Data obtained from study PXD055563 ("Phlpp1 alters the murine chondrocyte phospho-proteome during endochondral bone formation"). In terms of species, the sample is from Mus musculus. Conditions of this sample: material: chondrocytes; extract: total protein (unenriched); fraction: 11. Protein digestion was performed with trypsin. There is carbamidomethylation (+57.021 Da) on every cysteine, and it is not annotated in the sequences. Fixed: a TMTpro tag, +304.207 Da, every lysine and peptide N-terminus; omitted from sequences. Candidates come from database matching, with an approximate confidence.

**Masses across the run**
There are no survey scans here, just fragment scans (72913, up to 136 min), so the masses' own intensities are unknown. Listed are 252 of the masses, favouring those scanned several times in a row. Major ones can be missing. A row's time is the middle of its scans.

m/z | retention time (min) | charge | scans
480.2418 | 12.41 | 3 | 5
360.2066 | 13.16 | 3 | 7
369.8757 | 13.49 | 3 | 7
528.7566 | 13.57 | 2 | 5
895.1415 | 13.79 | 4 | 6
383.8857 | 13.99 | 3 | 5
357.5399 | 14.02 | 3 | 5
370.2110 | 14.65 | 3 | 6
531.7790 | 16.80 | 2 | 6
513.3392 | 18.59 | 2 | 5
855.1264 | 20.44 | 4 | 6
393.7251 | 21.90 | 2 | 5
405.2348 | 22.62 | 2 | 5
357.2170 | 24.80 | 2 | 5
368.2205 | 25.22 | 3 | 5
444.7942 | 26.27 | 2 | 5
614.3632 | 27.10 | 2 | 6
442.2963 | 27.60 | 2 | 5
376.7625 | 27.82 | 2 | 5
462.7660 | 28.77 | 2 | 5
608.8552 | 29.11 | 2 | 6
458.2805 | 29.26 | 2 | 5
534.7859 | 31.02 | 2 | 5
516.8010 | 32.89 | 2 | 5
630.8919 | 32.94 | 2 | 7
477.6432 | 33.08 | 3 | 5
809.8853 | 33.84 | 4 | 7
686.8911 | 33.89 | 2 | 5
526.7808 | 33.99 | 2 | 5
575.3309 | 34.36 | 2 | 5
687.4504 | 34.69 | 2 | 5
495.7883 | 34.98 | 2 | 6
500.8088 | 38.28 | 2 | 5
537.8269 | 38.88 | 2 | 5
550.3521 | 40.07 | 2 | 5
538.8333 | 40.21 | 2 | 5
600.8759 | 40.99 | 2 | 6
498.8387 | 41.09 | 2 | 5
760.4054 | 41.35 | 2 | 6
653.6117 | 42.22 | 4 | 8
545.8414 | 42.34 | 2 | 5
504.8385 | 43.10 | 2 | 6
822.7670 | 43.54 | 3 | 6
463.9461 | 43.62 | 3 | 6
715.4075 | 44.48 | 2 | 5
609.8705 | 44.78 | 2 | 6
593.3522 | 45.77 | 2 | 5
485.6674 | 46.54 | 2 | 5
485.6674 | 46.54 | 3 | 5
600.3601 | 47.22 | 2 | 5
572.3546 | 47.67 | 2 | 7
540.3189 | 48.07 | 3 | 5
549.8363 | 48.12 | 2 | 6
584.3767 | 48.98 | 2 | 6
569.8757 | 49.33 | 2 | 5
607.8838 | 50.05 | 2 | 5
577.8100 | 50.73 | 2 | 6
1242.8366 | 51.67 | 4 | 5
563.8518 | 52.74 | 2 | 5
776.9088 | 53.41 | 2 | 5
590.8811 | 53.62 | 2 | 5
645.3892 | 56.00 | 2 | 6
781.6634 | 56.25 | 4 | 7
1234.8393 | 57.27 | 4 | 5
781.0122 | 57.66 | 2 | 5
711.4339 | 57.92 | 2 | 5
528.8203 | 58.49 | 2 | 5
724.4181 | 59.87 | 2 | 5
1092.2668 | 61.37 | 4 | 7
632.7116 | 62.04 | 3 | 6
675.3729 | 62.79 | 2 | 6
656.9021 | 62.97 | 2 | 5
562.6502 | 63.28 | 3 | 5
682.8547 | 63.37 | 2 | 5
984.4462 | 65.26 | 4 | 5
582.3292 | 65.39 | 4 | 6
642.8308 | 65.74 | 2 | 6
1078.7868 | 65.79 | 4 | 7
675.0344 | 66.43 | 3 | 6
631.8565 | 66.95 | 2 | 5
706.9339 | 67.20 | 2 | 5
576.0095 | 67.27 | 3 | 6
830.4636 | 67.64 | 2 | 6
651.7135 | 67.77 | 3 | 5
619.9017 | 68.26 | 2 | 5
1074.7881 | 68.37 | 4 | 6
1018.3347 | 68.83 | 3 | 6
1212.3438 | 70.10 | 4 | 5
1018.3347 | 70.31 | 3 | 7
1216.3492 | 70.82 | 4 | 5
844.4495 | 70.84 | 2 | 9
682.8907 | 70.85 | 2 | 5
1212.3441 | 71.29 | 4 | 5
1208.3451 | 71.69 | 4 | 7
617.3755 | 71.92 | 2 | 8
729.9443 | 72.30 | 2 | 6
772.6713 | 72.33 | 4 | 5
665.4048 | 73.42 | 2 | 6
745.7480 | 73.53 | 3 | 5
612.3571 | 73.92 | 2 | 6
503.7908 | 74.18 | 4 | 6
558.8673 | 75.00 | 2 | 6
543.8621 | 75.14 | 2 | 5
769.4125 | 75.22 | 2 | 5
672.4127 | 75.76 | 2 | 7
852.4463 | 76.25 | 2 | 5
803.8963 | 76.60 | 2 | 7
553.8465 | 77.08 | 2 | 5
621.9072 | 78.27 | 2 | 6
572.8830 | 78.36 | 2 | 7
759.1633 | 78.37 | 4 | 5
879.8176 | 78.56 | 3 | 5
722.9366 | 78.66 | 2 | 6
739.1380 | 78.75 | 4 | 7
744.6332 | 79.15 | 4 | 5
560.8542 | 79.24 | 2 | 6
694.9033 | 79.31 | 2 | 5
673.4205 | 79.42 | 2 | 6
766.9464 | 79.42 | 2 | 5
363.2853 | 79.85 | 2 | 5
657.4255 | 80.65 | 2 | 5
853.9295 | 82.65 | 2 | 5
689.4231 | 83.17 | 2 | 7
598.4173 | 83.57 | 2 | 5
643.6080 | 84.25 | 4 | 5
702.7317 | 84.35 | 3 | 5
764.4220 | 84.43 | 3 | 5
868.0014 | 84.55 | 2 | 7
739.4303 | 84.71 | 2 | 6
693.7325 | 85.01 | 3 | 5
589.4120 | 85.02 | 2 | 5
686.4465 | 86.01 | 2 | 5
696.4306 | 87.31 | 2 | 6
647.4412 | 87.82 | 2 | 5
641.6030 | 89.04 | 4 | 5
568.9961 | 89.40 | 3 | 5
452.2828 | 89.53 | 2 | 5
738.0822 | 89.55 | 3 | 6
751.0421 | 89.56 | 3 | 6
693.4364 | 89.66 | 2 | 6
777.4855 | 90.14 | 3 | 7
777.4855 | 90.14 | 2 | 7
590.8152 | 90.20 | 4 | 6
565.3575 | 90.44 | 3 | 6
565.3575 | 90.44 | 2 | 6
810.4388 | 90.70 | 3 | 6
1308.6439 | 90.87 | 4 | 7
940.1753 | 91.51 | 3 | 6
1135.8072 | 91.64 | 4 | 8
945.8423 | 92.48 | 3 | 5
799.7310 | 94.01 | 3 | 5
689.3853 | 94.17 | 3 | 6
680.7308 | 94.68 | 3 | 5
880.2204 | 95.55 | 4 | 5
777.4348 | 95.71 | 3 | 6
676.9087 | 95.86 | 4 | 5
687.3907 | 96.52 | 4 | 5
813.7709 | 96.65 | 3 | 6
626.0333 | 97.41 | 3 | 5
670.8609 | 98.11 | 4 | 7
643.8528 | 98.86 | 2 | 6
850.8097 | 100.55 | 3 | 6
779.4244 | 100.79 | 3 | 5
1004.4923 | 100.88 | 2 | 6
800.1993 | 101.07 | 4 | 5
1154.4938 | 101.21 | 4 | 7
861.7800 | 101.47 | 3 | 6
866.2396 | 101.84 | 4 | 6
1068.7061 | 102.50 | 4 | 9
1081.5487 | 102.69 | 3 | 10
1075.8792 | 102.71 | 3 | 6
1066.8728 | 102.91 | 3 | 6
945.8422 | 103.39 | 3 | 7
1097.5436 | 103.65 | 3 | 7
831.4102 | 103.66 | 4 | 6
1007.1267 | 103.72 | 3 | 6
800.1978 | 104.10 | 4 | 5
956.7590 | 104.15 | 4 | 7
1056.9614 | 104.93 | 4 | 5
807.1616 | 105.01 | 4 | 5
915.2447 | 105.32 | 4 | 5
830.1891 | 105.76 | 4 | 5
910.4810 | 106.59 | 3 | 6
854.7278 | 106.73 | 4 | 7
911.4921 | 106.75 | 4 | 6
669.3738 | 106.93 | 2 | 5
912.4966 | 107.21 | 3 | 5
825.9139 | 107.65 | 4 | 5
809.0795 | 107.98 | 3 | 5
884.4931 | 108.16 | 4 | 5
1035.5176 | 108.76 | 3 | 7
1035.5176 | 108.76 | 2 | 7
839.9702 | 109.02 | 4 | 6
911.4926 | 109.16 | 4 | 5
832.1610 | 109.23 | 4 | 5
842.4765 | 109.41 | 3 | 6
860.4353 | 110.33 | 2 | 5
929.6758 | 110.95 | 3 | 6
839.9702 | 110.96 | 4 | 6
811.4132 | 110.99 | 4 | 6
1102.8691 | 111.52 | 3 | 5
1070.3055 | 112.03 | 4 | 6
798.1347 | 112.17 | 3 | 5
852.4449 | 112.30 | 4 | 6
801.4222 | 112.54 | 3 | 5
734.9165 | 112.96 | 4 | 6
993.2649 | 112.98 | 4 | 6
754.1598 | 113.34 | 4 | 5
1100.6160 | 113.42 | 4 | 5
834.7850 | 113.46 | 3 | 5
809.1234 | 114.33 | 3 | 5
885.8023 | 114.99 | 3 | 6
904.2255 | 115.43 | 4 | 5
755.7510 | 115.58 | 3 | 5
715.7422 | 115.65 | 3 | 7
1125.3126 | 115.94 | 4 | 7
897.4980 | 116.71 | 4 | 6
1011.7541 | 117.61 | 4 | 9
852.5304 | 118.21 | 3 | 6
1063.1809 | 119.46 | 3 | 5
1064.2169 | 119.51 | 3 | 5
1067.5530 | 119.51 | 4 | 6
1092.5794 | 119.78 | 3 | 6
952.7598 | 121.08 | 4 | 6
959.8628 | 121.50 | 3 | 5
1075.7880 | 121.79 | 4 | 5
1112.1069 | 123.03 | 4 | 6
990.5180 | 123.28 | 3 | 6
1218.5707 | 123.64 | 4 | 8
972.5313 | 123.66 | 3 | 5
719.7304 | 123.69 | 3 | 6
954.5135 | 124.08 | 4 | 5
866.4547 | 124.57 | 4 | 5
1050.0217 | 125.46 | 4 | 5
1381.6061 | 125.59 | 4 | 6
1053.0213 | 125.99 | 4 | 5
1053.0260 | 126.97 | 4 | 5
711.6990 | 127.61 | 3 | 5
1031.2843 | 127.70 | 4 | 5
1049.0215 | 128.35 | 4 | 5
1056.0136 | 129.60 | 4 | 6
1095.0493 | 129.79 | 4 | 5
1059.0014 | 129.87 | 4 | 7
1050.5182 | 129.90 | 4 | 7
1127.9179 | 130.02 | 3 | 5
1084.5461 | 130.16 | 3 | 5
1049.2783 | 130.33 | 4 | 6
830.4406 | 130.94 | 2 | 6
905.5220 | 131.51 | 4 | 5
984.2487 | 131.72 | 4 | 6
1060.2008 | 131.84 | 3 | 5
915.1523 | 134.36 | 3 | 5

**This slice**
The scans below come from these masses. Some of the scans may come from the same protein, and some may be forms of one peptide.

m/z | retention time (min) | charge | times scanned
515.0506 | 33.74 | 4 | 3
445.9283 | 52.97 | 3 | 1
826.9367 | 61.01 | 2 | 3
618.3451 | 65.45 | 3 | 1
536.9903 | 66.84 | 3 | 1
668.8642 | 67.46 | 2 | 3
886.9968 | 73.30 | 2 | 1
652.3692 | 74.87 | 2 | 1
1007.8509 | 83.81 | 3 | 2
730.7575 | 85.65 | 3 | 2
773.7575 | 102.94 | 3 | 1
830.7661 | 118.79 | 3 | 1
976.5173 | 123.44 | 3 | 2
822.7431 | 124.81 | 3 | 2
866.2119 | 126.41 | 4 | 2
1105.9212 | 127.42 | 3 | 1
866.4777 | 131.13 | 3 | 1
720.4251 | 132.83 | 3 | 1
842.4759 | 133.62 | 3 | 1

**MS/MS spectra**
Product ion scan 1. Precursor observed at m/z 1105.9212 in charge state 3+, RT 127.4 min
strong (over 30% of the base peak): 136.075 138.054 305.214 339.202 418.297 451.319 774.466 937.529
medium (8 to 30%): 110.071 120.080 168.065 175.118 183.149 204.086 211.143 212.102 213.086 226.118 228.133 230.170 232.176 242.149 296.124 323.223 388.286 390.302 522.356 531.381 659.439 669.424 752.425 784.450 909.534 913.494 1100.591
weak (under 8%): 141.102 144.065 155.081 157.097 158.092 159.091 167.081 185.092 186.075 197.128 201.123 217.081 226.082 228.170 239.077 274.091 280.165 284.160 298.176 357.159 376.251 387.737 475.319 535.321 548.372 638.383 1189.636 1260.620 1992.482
Sequence: IIQDYYCTLSPLQVQLYEDFAK [99%]
Protein: B-TFIID TATA-box binding protein associated factor 1 (Btaf1, E9QAE3)
Annotation:
mz,ion
120.08,Imm-F
136.08,Imm-Y
157.10,int. SP-CO
167.08,int. SP-H2O
183.15,int. PL-CO
185.09,int. SP
201.12,int. LS
211.14,int. PL
228.13,int. QV
242.15,int. IQ
280.17,int. LSP-H2O
298.18,int. LSP
305.21,intact tag
339.20,int. PLQ
390.30,a1
418.30,b1
451.32,y1
522.36,y2
531.38,b2
659.44,b3
669.42,y3
774.47,b4
784.45,y4
909.53,a5
913.49,y5
937.53,b5
1100.59,b6
1189.64,y7
1260.62,b7

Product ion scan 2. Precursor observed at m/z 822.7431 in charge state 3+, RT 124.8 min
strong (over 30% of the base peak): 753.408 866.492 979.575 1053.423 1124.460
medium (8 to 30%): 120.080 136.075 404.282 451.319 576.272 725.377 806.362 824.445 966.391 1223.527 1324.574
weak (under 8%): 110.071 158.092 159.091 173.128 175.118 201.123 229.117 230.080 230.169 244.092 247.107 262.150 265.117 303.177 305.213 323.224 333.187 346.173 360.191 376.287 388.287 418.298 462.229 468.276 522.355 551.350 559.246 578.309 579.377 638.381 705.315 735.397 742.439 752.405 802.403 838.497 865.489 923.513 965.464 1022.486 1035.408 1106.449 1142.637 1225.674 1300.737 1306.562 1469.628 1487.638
Sequence: VFSDIIYTVASCTENEASR [99%]
Protein: THO complex subunit 2 (Thoc2, B1AZI6)
Annotation:
mz,ion
120.08,Imm-F
136.08,Imm-Y
158.09,y1-NH3
173.13,int. TV-CO
175.12,y1
201.12,int. TV
229.12,int. DI
244.09,int. EN
247.11,int. YT-H2O
262.15,y2
265.12,int. YT
305.21,intact tag
333.19,y3
376.29,a1
404.28,b1
462.23,y4
551.35,b2
559.25,y5-NH3
576.27,y5
638.38,b3
705.32,y6
735.40,b4-H2O
753.41,b4
806.36,y7
838.50,a5
866.49,b5
966.39,y8
979.58,b6
1035.41,y9-H2O
1053.42,y9
1106.45,y10-H2O
1124.46,y10
1142.64,b7
1223.53,y11
1225.67,b8-H2O
1306.56,y12-H2O
1324.57,y12
1469.63,y13-H2O
1487.64,y13

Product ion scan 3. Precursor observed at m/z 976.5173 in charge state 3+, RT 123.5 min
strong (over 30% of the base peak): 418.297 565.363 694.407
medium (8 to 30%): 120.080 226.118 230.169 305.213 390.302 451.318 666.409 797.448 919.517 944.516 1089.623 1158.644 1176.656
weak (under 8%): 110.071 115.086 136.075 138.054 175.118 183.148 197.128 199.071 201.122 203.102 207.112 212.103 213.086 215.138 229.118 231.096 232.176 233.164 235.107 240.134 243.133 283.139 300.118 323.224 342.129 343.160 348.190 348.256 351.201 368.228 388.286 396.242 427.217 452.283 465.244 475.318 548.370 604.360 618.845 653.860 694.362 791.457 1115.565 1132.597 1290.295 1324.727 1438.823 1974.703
Sequence: IFEPQGISFLETESTFMTNK [99%]
Protein: Inter-alpha-trypsin inhibitor heavy chain H4 (ITIH4, Q3T052, Bos taurus), a common contaminant
Annotation:
mz,ion
120.08,Imm-F
201.12,int. IS
203.10,int. ET-CO
207.11,int. SF-CO
213.09,int. ET-H2O
215.14,int. LE-CO
226.12,int. PQ
231.10,int. ET
235.11,int. SF
243.13,int. LE
283.14,int. PQG
305.21,intact tag
348.19,int. ISF
390.30,a1
418.30,b1
451.32,y1
565.36,b2
666.41,y3
694.41,b3
791.46,b4
797.45,y4
919.52,b5
944.52,y5
1089.62,b7
1115.57,y7-NH3
1132.60,y7
1158.64,b8-H2O
1176.66,b8

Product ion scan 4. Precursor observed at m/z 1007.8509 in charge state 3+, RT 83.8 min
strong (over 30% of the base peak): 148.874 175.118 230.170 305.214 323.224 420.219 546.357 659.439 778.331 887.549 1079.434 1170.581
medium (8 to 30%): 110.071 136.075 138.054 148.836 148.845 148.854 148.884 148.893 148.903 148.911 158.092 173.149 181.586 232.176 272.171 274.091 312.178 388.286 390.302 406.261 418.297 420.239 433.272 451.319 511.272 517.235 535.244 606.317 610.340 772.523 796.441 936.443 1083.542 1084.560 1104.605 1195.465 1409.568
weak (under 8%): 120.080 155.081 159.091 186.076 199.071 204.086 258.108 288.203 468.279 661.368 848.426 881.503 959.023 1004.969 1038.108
Sequence: QLLLDCGLGNGSSTESGTESVVAQHR at M+2 [75%]; QLLLDCGLGN[Deamidated]GSSTESGTESVVAQHR at M+1 [15%]
Protein: B-TFIID TATA-box binding protein associated factor 1 (Btaf1, E9QAE3)
Annotation, assuming the first:
mz,ion
110.07,Imm-H
158.09,y1-NH3
175.12,y1
305.21,intact tag
312.18,y2
433.27,b1
511.27,y4
546.36,b2
610.34,y5
659.44,b3
772.52,b4
796.44,y7
887.55,b5
1083.54,y10
1104.61,b7
1170.58,y11

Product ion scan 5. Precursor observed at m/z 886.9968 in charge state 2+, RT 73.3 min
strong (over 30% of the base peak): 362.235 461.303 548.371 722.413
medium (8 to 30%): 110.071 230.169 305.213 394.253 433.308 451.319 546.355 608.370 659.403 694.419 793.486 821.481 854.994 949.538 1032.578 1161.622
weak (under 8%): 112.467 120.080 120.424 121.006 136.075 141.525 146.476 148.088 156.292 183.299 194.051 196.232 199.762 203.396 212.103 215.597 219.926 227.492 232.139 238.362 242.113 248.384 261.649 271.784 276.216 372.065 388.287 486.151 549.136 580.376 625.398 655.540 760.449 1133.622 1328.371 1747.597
Sequence: GVFNVQM[Oxidation]EPK [99%]
Protein: Eukaryotic translation initiation factor 2 subunit 1 (Eif2s1, Q6ZWX6)
Annotation:
mz,ion
120.08,Imm-F
305.21,intact tag
362.24,b1
433.31,a2
451.32,y1
461.30,b2
548.37,y2
580.38,a3
608.37,b3
659.40,y3-H2O
694.42,a4
722.41,b4
760.45,y4-CH4SO
793.49,a5
821.48,b5
854.99,precursor-CH4SO²⁺
949.54,b6
1032.58,b7-CH4SO
1161.62,b8-CH4SO

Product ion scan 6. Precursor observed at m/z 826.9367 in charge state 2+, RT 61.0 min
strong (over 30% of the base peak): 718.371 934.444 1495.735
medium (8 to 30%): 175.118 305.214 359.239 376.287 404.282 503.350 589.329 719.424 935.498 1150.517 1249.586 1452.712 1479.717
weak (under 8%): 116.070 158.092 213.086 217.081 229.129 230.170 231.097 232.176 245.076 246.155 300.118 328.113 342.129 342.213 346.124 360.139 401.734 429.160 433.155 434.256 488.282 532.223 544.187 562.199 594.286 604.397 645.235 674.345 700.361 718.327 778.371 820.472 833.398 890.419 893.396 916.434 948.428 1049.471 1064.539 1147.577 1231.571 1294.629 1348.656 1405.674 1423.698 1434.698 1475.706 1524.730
Sequence: VVTDTDETELAR [99%]
Protein: Eukaryotic translation initiation factor 2 subunit 1 (Eif2s1, Q6ZWX6)
Annotation:
mz,ion
158.09,y1-NH3
175.12,y1
213.09,int. ET-H2O
217.08,int. TD
229.13,y2-NH3
231.10,int. ET
245.08,int. DE
246.16,y2
305.21,intact tag
328.11,int. TDE-H2O
342.13,int. ETE-H2O
342.21,y3-NH3
346.12,int. TDE
359.24,y3
360.14,int. ETE
376.29,a1
404.28,b1
433.16,int. TDTD
488.28,y4
503.35,b2
589.33,y5
604.40,b3
700.36,y6-H2O
718.37,y6
719.42,b4
820.47,b5
833.40,y7
916.43,y8-H2O
934.44,y8
935.50,b6
1049.47,y9
1064.54,b7
1147.58,b8-H2O
1150.52,y10
1231.57,y11-H2O
1249.59,y11
1294.63,b9

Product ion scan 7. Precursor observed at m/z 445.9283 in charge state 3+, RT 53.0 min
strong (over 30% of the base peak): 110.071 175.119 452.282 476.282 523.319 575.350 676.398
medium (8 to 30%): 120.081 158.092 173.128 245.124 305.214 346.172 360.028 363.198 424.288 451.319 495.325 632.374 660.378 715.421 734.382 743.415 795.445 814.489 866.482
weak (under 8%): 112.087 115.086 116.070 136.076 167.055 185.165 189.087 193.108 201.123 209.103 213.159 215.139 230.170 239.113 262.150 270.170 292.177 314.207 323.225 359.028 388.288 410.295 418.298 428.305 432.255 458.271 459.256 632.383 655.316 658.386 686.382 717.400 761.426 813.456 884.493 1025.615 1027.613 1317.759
Sequence: FAHTVITSR [99%]
Protein: Inter-alpha-trypsin inhibitor heavy chain H4 (ITIH4, Q3T052, Bos taurus), a common contaminant
Annotation:
mz,ion
110.07,Imm-H
112.09,Imm-R-NH3
120.08,Imm-F
158.09,y1-NH3
173.13,int. TV-CO
175.12,y1
185.17,int. VI-CO
189.09,int. TS
201.12,int. TV
209.10,int. AH
213.16,int. VI
215.14,int. IT
239.11,int. HT
245.12,y2-NH3
262.15,y2
305.21,intact tag
314.21,int. TVI
346.17,y3-NH3
363.20,y3
424.29,a1
452.28,b1
458.27,y4-H2O
459.26,y4-NH3
476.28,y4
495.33,a2
523.32,b2
575.35,y5
632.38,a3
658.39,y6-H2O
660.38,b3
676.40,y6
743.42,b4-H2O
761.43,b4
795.45,y7-H2O
813.46,y7
866.48,y8-H2O
884.49,y8

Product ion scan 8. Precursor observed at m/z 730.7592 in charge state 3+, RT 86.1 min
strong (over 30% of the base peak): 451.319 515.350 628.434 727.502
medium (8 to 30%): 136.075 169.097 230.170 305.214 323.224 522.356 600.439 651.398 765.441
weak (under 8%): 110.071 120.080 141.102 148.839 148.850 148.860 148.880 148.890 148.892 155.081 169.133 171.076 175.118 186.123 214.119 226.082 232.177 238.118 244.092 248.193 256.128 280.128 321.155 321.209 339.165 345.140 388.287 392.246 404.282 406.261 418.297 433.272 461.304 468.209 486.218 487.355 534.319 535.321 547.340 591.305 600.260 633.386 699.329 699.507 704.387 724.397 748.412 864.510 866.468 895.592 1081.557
Sequence: PLLVPASTENVNEAK [98%]
Protein: Inter-alpha-trypsin inhibitor heavy chain H4 (ITIH4, Q3T052, Bos taurus), a common contaminant
Annotation:
mz,ion
141.10,int. PA-CO
169.10,int. PA
186.12,int. NV-CO
214.12,int. NV
226.08,int. EN-H2O
238.12,int. PAS-H2O
244.09,int. EN
256.13,int. PAS
305.21,intact tag
345.14,int. TEN
451.32,y1
486.22,int. PASTE
487.36,a2
515.35,b2
522.36,y2
600.26,int. PASTEN
600.44,a3
628.43,b3
633.39,y3-H2O
651.40,y3
699.51,a4
727.50,b4
748.41,y4-NH3
765.44,y4
864.51,y5
895.59,b6

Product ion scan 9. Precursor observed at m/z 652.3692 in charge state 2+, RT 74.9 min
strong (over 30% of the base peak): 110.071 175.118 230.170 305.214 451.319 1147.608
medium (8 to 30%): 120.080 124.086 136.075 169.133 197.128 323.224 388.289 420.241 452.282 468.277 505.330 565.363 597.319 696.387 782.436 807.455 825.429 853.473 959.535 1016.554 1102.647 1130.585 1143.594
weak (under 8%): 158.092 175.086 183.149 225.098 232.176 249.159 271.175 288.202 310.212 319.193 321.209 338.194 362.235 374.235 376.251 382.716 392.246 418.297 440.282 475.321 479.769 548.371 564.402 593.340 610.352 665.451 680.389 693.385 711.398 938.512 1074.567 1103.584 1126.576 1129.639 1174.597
Sequence: GFTTAAYLR [99%]
Protein: Myc-associated zinc finger protein (Maz, A0A0U1RNL9)
Annotation:
mz,ion
120.08,Imm-F
136.08,Imm-Y
158.09,y1-NH3
175.12,y1
271.18,y2-NH3
288.20,y2
305.21,intact tag
362.24,b1
593.34,y5
610.35,b3
693.39,b4-H2O
711.40,b4
782.44,b5
853.47,b6

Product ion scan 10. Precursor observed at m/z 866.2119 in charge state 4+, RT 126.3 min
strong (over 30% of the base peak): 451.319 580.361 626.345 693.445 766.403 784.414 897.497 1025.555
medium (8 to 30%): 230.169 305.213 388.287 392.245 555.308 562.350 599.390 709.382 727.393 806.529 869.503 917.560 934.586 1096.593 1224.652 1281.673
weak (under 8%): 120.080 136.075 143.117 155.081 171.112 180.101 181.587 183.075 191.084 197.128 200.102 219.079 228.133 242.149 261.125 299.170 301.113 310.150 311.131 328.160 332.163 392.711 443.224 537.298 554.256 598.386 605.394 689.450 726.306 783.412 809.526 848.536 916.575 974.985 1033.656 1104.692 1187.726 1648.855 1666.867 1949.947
Sequence: SYATGIQAQGGTNINDAMLM[Oxidation]AVQLLEK [55%]; SYATGIQAQGGTNINDAM[Oxidation]LMAVQLLEK [45%]
Protein: Inter-alpha-trypsin inhibitor heavy chain H4 (ITIH4, Q3T052, Bos taurus), a common contaminant
Annotation, assuming the first:
mz,ion
136.08,Imm-Y
143.12,int. GI-CO
171.11,int. GI
191.08,int. M[Oxidation]A-CO
200.10,int. QA
219.08,int. M[Oxidation]A
228.13,int. NI
242.15,int. IQ
261.13,int. LM[Oxidation]
299.17,int. GIQ
301.11,int. NDA
305.21,intact tag
328.16,int. QAQ
332.16,int. LM[Oxidation]A
392.25,b1
443.22,int. TNIN
451.32,y1
537.30,b2-H2O
555.31,b2
562.35,y2-H2O
580.36,y2
626.35,b3
693.45,y3
709.38,b4-H2O
727.39,b4
766.40,b5-H2O
784.41,b5
806.53,y4
869.50,a6
897.50,b6
916.58,y5-H2O
917.56,y5-NH3
934.59,y5
1025.56,b7
1033.66,y6
1096.59,b8
1104.69,y7
1187.73,y8-CH4SO
1224.65,b9
1281.67,b10
1648.86,b14-H2O
1666.87,b14
1949.95,b17-NH3

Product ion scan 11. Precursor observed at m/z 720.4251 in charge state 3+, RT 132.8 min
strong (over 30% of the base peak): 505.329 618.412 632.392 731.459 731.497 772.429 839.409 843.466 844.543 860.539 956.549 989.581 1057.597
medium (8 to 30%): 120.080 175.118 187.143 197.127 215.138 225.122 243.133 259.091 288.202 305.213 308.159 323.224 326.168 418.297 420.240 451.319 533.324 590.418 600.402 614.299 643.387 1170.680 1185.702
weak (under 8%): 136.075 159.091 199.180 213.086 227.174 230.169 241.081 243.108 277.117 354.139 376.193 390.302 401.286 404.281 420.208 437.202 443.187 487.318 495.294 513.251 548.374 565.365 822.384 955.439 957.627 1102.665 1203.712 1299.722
Sequence: LSLLEELTLAENQLLR [99%]
Protein: Mimecan (Ogn, Q62000)
Annotation:
mz,ion
175.12,y1
187.14,int. LT-CO
197.13,int. LT-H2O
199.18,int. LL-CO
215.14,int. LT
225.12,int. LE-H2O
227.17,int. LL
241.08,int. EE-H2O
243.11,int. NQ
243.13,int. LE
259.09,int. EE
288.20,y2
305.21,intact tag
390.30,a1
401.29,y3
418.30,b1
443.19,int. AENQ
487.32,b2-H2O
505.33,b2
590.42,a3
600.40,b3-H2O
618.41,b3
643.39,y5
731.50,b4
772.43,y6
843.47,y7
860.54,b5
956.55,y8
989.58,b6
1057.60,y9
1102.67,b7
1170.68,y10
1185.70,b8-H2O
1203.71,b8
1299.72,y11

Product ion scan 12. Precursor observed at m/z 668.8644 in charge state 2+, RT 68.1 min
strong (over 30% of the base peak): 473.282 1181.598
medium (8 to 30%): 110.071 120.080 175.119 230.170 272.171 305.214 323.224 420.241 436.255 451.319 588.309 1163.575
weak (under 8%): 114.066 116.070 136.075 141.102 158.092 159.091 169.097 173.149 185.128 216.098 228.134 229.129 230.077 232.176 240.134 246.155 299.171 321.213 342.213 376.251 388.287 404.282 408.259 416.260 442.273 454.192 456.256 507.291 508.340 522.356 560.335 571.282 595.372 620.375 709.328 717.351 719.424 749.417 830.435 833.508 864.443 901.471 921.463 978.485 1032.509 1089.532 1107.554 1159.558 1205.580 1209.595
Sequence: MALEN[Deamidated]GGLAR [99%]
Protein: Inter-alpha-trypsin inhibitor heavy chain H4 (ITIH4, Q3T052, Bos taurus), a common contaminant
Annotation:
mz,ion
158.09,y1-NH3
175.12,y1
228.13,int. GGL
229.13,y2-NH3
230.08,int. N[Deamidated]GG
246.16,y2
299.17,int. GGLA
305.21,intact tag
342.21,y3-NH3
408.26,a1
416.26,y4
436.26,b1
456.26,y5-NH3
473.28,y5
507.29,b2
571.28,y6-NH3
588.31,y6
620.38,b3
717.35,y7
749.42,b4
830.44,y8
864.44,b5
901.47,y9
921.46,b6
978.49,b7

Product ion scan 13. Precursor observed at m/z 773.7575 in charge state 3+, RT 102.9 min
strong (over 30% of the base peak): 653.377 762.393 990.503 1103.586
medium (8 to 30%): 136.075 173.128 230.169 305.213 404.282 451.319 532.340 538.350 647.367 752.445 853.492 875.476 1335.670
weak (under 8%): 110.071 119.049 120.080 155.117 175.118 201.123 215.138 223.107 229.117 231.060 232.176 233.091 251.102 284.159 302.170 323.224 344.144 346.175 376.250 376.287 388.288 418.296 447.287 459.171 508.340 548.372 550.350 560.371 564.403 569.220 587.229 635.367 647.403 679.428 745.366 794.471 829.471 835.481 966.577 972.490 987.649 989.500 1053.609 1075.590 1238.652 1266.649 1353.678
Sequence: VQN[Deamidated]DIDIYSLTVDSK [99%]
Protein: Inter-alpha-trypsin inhibitor heavy chain H4 (ITIH4, Q3T052, Bos taurus), a common contaminant
Annotation:
mz,ion
136.08,Imm-Y
173.13,int. SL-CO
201.12,int. SL
215.14,int. LT
223.11,int. YS-CO
229.12,int. DI
231.06,int. N[Deamidated]D
233.09,int. YS-H2O
251.10,int. YS
284.16,int. SLT-H2O
302.17,int. SLT
305.21,intact tag
344.14,int. N[Deamidated]DI
376.29,a1
404.28,b1
451.32,y1
459.17,int. N[Deamidated]DID
532.34,b2
538.35,y2
635.37,y3-H2O
647.37,b3
653.38,y3
745.37,b4-NH3
752.45,y4
762.39,b4
835.48,y5-H2O
853.49,y5
875.48,b5
966.58,y6
972.49,b6-H2O
990.50,b6
1053.61,y7
1075.59,a7
1103.59,b7
1238.65,a8
1266.65,b8
1335.67,b9-H2O
1353.68,b9

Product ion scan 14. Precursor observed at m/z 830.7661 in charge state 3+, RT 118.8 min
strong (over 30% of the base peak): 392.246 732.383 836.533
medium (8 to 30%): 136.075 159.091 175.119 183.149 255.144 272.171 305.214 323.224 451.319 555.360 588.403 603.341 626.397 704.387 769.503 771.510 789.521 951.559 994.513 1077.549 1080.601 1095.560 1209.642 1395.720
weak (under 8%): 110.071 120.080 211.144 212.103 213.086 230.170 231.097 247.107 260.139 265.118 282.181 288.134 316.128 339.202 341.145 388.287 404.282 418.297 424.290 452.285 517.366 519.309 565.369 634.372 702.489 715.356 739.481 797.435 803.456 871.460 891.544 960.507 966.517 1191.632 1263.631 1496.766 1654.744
Sequence: SPNEVYTWEEDPLAGIIPR [99%]
Protein: Kinesin-like protein KIF11 (Kif11, Q6P9P6)
Annotation:
mz,ion
136.08,Imm-Y
159.09,Imm-W
175.12,y1
183.15,int. PL-CO
211.14,int. PL
212.10,int. PN
213.09,int. DP
247.11,int. YT-H2O
255.14,y2-NH3
260.14,int. TW-CO
265.12,int. YT
272.17,y2
282.18,int. PLA
288.13,int. TW
305.21,intact tag
316.13,int. WE
339.20,int. PLAG
341.15,int. PNE
392.25,b1
452.29,int. PLAGI
555.36,y5
565.37,int. PLAGII
603.34,b3
626.40,y6
704.39,a4
715.36,b4-NH3
732.38,b4
739.48,y7
836.53,y8
951.56,y9
966.52,a6
994.51,b6
1077.55,b7-H2O
1080.60,y10
1095.56,b7
1191.63,y11-H2O
1209.64,y11
1263.63,b8-H2O
1395.72,y12
1496.77,y13
1654.74,b11

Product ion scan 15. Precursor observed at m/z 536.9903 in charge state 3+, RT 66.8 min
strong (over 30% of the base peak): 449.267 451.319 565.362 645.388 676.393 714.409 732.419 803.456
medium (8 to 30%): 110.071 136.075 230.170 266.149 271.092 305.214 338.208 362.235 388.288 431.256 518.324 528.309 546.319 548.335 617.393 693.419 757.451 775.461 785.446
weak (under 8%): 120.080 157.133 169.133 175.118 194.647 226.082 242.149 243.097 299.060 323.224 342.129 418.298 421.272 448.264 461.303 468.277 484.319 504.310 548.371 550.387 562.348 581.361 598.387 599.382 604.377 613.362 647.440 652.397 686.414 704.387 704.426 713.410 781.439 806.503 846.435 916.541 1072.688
Sequence: GSPVSALQNK [99%]
Protein: THO complex subunit 2 (Thoc2, B1AZI6)
Annotation:
mz,ion
242.15,int. LQ
305.21,intact tag
362.24,b1
421.27,a2
431.26,b2-H2O
449.27,b2
451.32,y1
468.28,int. PVSAL
518.32,a3
528.31,b3-H2O
546.32,b3
548.34,y2-NH3
565.36,y2
617.39,a4
645.39,b4
676.39,y3-NH3
693.42,y3
704.43,a5
714.41,b5-H2O
732.42,b5
775.46,a6
785.45,b6-H2O
803.46,b6
806.50,y4
916.54,b7

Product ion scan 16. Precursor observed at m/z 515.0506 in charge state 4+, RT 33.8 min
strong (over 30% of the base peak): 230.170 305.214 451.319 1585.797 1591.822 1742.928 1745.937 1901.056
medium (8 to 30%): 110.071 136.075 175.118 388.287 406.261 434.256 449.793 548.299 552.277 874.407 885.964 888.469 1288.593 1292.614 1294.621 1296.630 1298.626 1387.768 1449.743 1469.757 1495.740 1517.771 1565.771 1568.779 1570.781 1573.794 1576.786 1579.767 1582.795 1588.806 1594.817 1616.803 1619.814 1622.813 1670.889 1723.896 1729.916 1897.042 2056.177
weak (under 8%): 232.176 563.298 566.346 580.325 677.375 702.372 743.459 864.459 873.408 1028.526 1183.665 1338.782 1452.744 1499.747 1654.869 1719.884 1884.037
Sequence: EERPNKEDK [90%]
Protein: THO complex subunit 2 (Thoc2, B1AZI6)
Annotation:
mz,ion
305.21,intact tag
406.26,a1
434.26,b1
451.32,y1
563.30,b2
566.35,y2
677.38,y3-H2O
702.37,b3-NH3
1338.78,y6

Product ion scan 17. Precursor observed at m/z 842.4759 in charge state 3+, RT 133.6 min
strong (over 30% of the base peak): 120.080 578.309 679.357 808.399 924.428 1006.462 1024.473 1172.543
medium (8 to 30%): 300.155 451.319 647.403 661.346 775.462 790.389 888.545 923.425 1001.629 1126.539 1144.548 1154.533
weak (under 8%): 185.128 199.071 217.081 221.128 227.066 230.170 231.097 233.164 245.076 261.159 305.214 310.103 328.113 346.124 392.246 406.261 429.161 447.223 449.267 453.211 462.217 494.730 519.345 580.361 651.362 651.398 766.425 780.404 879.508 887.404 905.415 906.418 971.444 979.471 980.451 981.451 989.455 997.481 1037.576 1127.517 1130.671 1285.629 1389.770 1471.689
Sequence: TIQQLLEQMVSALDAEK [90%]
Protein: Inter-alpha-trypsin inhibitor heavy chain H4 (ITIH4, Q3T052, Bos taurus), a common contaminant
Annotation:
mz,ion
305.21,intact tag
406.26,b1
451.32,y1
519.35,b2
580.36,y2
647.40,b3
651.40,y3
766.43,y4
775.46,b4
879.51,y5
888.55,b5
1001.63,b6
1037.58,y7
1130.67,b7
1389.77,b9

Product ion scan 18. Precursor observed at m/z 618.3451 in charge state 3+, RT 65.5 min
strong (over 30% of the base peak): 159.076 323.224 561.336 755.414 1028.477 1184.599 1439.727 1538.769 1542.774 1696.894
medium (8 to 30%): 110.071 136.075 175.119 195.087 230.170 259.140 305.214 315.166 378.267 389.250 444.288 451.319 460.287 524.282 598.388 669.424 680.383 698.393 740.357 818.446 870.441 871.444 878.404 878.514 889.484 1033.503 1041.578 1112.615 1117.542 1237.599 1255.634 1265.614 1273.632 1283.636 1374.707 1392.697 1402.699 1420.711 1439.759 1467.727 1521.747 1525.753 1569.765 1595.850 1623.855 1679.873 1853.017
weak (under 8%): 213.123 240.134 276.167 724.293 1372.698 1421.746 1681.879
Sequence: RPGYGAYDAFK [90%]
Protein: Eukaryotic translation initiation factor 2 subunit 1 (Eif2s1, Q6ZWX6)
Annotation:
mz,ion
136.08,Imm-Y
305.21,intact tag
451.32,y1
598.39,y2
669.42,y3
818.45,b5-NH3
889.48,b6-NH3
1184.60,b8
1255.63,b9
1374.71,y10-H2O
1392.70,y10
1402.70,b10
1853.02,precursor

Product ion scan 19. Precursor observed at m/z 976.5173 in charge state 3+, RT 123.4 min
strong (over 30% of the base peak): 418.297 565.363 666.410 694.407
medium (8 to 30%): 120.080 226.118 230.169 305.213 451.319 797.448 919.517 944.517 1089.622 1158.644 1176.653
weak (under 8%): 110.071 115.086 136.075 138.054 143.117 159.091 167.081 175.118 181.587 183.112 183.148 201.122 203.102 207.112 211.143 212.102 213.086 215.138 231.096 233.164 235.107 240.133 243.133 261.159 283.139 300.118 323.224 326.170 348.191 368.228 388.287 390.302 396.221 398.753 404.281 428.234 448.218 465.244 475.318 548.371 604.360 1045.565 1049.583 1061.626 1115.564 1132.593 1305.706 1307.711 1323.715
The same precursor as scan 3 and at about the same time. The peaks in common include that scan's b5, b7, b8, y1, y3, y4, y5 and y7.
Sequence: IFEPQGISFLETESTFMTNK [99%]
Protein: Inter-alpha-trypsin inhibitor heavy chain H4 (ITIH4, Q3T052, Bos taurus), a common contaminant
Annotation:
mz,ion
120.08,Imm-F
183.11,int. IS-H2O
201.12,int. IS
203.10,int. ET-CO
207.11,int. SF-CO
213.09,int. ET-H2O
215.14,int. LE-CO
226.12,int. PQ
231.10,int. ET
233.16,int. FL-CO
235.11,int. SF
243.13,int. LE
261.16,int. FL
283.14,int. PQG
305.21,intact tag
348.19,int. ISF
390.30,a1
396.22,int. PQGI
418.30,b1
451.32,y1
565.36,b2
666.41,y3
694.41,b3
797.45,y4
919.52,b5
944.52,y5
1045.57,y6
1061.63,a7
1089.62,b7
1115.56,y7-NH3
1132.59,y7
1158.64,b8-H2O
1176.65,b8
1305.71,b9-H2O
1323.72,b9

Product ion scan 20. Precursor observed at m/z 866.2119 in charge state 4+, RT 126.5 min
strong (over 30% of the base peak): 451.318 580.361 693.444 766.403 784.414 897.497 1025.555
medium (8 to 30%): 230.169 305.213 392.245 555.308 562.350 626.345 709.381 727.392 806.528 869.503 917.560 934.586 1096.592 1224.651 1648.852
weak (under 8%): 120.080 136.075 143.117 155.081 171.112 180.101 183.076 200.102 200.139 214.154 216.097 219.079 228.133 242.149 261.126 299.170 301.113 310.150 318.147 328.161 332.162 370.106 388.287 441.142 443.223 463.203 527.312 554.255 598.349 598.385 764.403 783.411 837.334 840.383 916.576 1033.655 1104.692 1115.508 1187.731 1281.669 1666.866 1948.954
Sequence: SYATGIQAQGGTNINDAMLM[Oxidation]AVQLLEK [50%]; SYATGIQAQGGTNINDAM[Oxidation]LMAVQLLEK [45%]
Protein: Inter-alpha-trypsin inhibitor heavy chain H4 (ITIH4, Q3T052, Bos taurus), a common contaminant
Annotation, assuming the first:
mz,ion
136.08,Imm-Y
143.12,int. GI-CO
171.11,int. GI
200.10,int. QA
200.14,int. NI-CO
214.15,int. IQ-CO
216.10,int. TN
219.08,int. M[Oxidation]A
228.13,int. NI
242.15,int. IQ
261.13,int. LM[Oxidation]
299.17,int. GIQ
301.11,int. NDA
305.21,intact tag
318.15,int. M[Oxidation]AV
328.16,int. QAQ
332.16,int. LM[Oxidation]A
392.25,b1
443.22,int. TNIN
451.32,y1
463.20,int. AMLM[Oxidation]
527.31,a2
555.31,b2
562.35,y2-H2O
580.36,y2
598.35,a3
626.35,b3
693.44,y3
709.38,b4-H2O
727.39,b4
766.40,b5-H2O
784.41,b5
806.53,y4
869.50,a6
897.50,b6
916.58,y5-H2O
917.56,y5-NH3
934.59,y5
1025.56,b7
1033.66,y6
1096.59,b8
1104.69,y7
1187.73,y8-CH4SO
1224.65,b9
1281.67,b10
1648.85,b14-H2O
1666.87,b14
1948.95,b17-H2O

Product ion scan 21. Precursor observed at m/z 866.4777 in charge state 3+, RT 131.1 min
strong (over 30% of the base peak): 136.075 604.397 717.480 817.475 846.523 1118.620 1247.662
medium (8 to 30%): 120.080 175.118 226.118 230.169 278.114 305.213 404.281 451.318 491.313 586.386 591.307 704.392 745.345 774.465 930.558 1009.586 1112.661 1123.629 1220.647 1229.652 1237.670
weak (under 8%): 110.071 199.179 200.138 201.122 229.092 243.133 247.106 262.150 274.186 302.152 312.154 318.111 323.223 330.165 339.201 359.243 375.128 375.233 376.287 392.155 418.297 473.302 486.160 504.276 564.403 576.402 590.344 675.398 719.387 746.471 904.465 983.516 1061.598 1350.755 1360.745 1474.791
Sequence: VSLLEYNNIEGMILLSELSR [99%]
Protein: Eukaryotic translation initiation factor 2 subunit 1 (Eif2s1, Q6ZWX6)
Annotation:
mz,ion
136.08,Imm-Y
175.12,y1
201.12,int. SL
229.09,int. NN
243.13,int. LE
262.15,y2
278.11,int. YN
302.15,int. GMI
305.21,intact tag
312.15,int. LSE-H2O
318.11,int. EGM
330.17,int. LSE
375.23,y3
376.29,a1
392.16,int. YNN
404.28,b1
473.30,b2-H2O
491.31,b2
504.28,y4
576.40,a3
586.39,b3-H2O
591.31,y5
604.40,b3
704.39,y6
717.48,b4
817.48,y7
846.52,b5
930.56,y8
1009.59,b6
1061.60,y9
1118.62,y10
1123.63,b7
1220.65,b8-NH3
1229.65,y11-H2O
1237.67,b8
1247.66,y11
1350.76,b9
1360.75,y12
1474.79,y13

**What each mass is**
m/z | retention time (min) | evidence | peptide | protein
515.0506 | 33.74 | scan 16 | EERPNKEDK | Thoc2
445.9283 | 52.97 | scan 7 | FAHTVITSR | ITIH4 of Bos taurus, a contaminant
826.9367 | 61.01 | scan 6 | VVTDTDETELAR | Eif2s1
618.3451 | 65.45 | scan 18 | RPGYGAYDAFK | Eif2s1
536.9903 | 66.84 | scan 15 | GSPVSALQNK | Thoc2
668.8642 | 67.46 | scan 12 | MALEN[Deamidated]GGLAR | ITIH4 of Bos taurus, a contaminant
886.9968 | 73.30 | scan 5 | GVFNVQM[Oxidation]EPK | Eif2s1
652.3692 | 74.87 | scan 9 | GFTTAAYLR | Maz
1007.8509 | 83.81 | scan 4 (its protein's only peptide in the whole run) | QLLLDCGLGNGSSTESGTESVVAQHR at M+2 (uncertain) | Btaf1 (rests on one peptide)
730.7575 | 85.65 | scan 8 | PLLVPASTENVNEAK | ITIH4 of Bos taurus, a contaminant
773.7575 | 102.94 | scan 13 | VQN[Deamidated]DIDIYSLTVDSK | ITIH4 of Bos taurus, a contaminant
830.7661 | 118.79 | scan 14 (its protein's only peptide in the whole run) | SPNEVYTWEEDPLAGIIPR | Kif11 (rests on one peptide)
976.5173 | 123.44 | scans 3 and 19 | IFEPQGISFLETESTFMTNK | ITIH4 of Bos taurus, a contaminant
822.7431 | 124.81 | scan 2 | VFSDIIYTVASCTENEASR | Thoc2
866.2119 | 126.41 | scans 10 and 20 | SYATGIQAQGGTNINDAMLM[Oxidation]AVQLLEK (site uncertain) | ITIH4 of Bos taurus, a contaminant
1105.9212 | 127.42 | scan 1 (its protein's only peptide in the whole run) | IIQDYYCTLSPLQVQLYEDFAK | Btaf1 (rests on one peptide)
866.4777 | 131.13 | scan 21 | VSLLEYNNIEGMILLSELSR | Eif2s1
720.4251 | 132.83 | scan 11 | LSLLEELTLAENQLLR | Ogn
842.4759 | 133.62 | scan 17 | TIQQLLEQMVSALDAEK | ITIH4 of Bos taurus, a contaminant

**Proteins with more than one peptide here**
- Scans 1 and 4: 2 peptides of B-TFIID TATA-box binding protein associated factor 1 (Btaf1, E9QAE3). These scans cover residues 1515-1536 and 1620-1645 of its 1848 residues.
- Scans 2, 15 and 16: 3 peptides of THO complex subunit 2 (Thoc2, B1AZI6). These scans cover residues 406-415, 1020-1038 and 1305-1313 of its 1594 residues.
- Scans 3, 7, 8, 10, 12, 13, 17, 19 and 20: 7 peptides of Inter-alpha-trypsin inhibitor heavy chain H4 (ITIH4, Q3T052, Bos taurus), a common contaminant. These scans cover residues 30-44, 49-57, 179-198, 325-366, 430-439 and 553-569 of its 916 residues.
- Scans 5, 6, 18 and 21: 4 peptides of Eukaryotic translation initiation factor 2 subunit 1 (Eif2s1, Q6ZWX6). These scans cover residues 34-53, 144-154 and 267-288 of its 315 residues.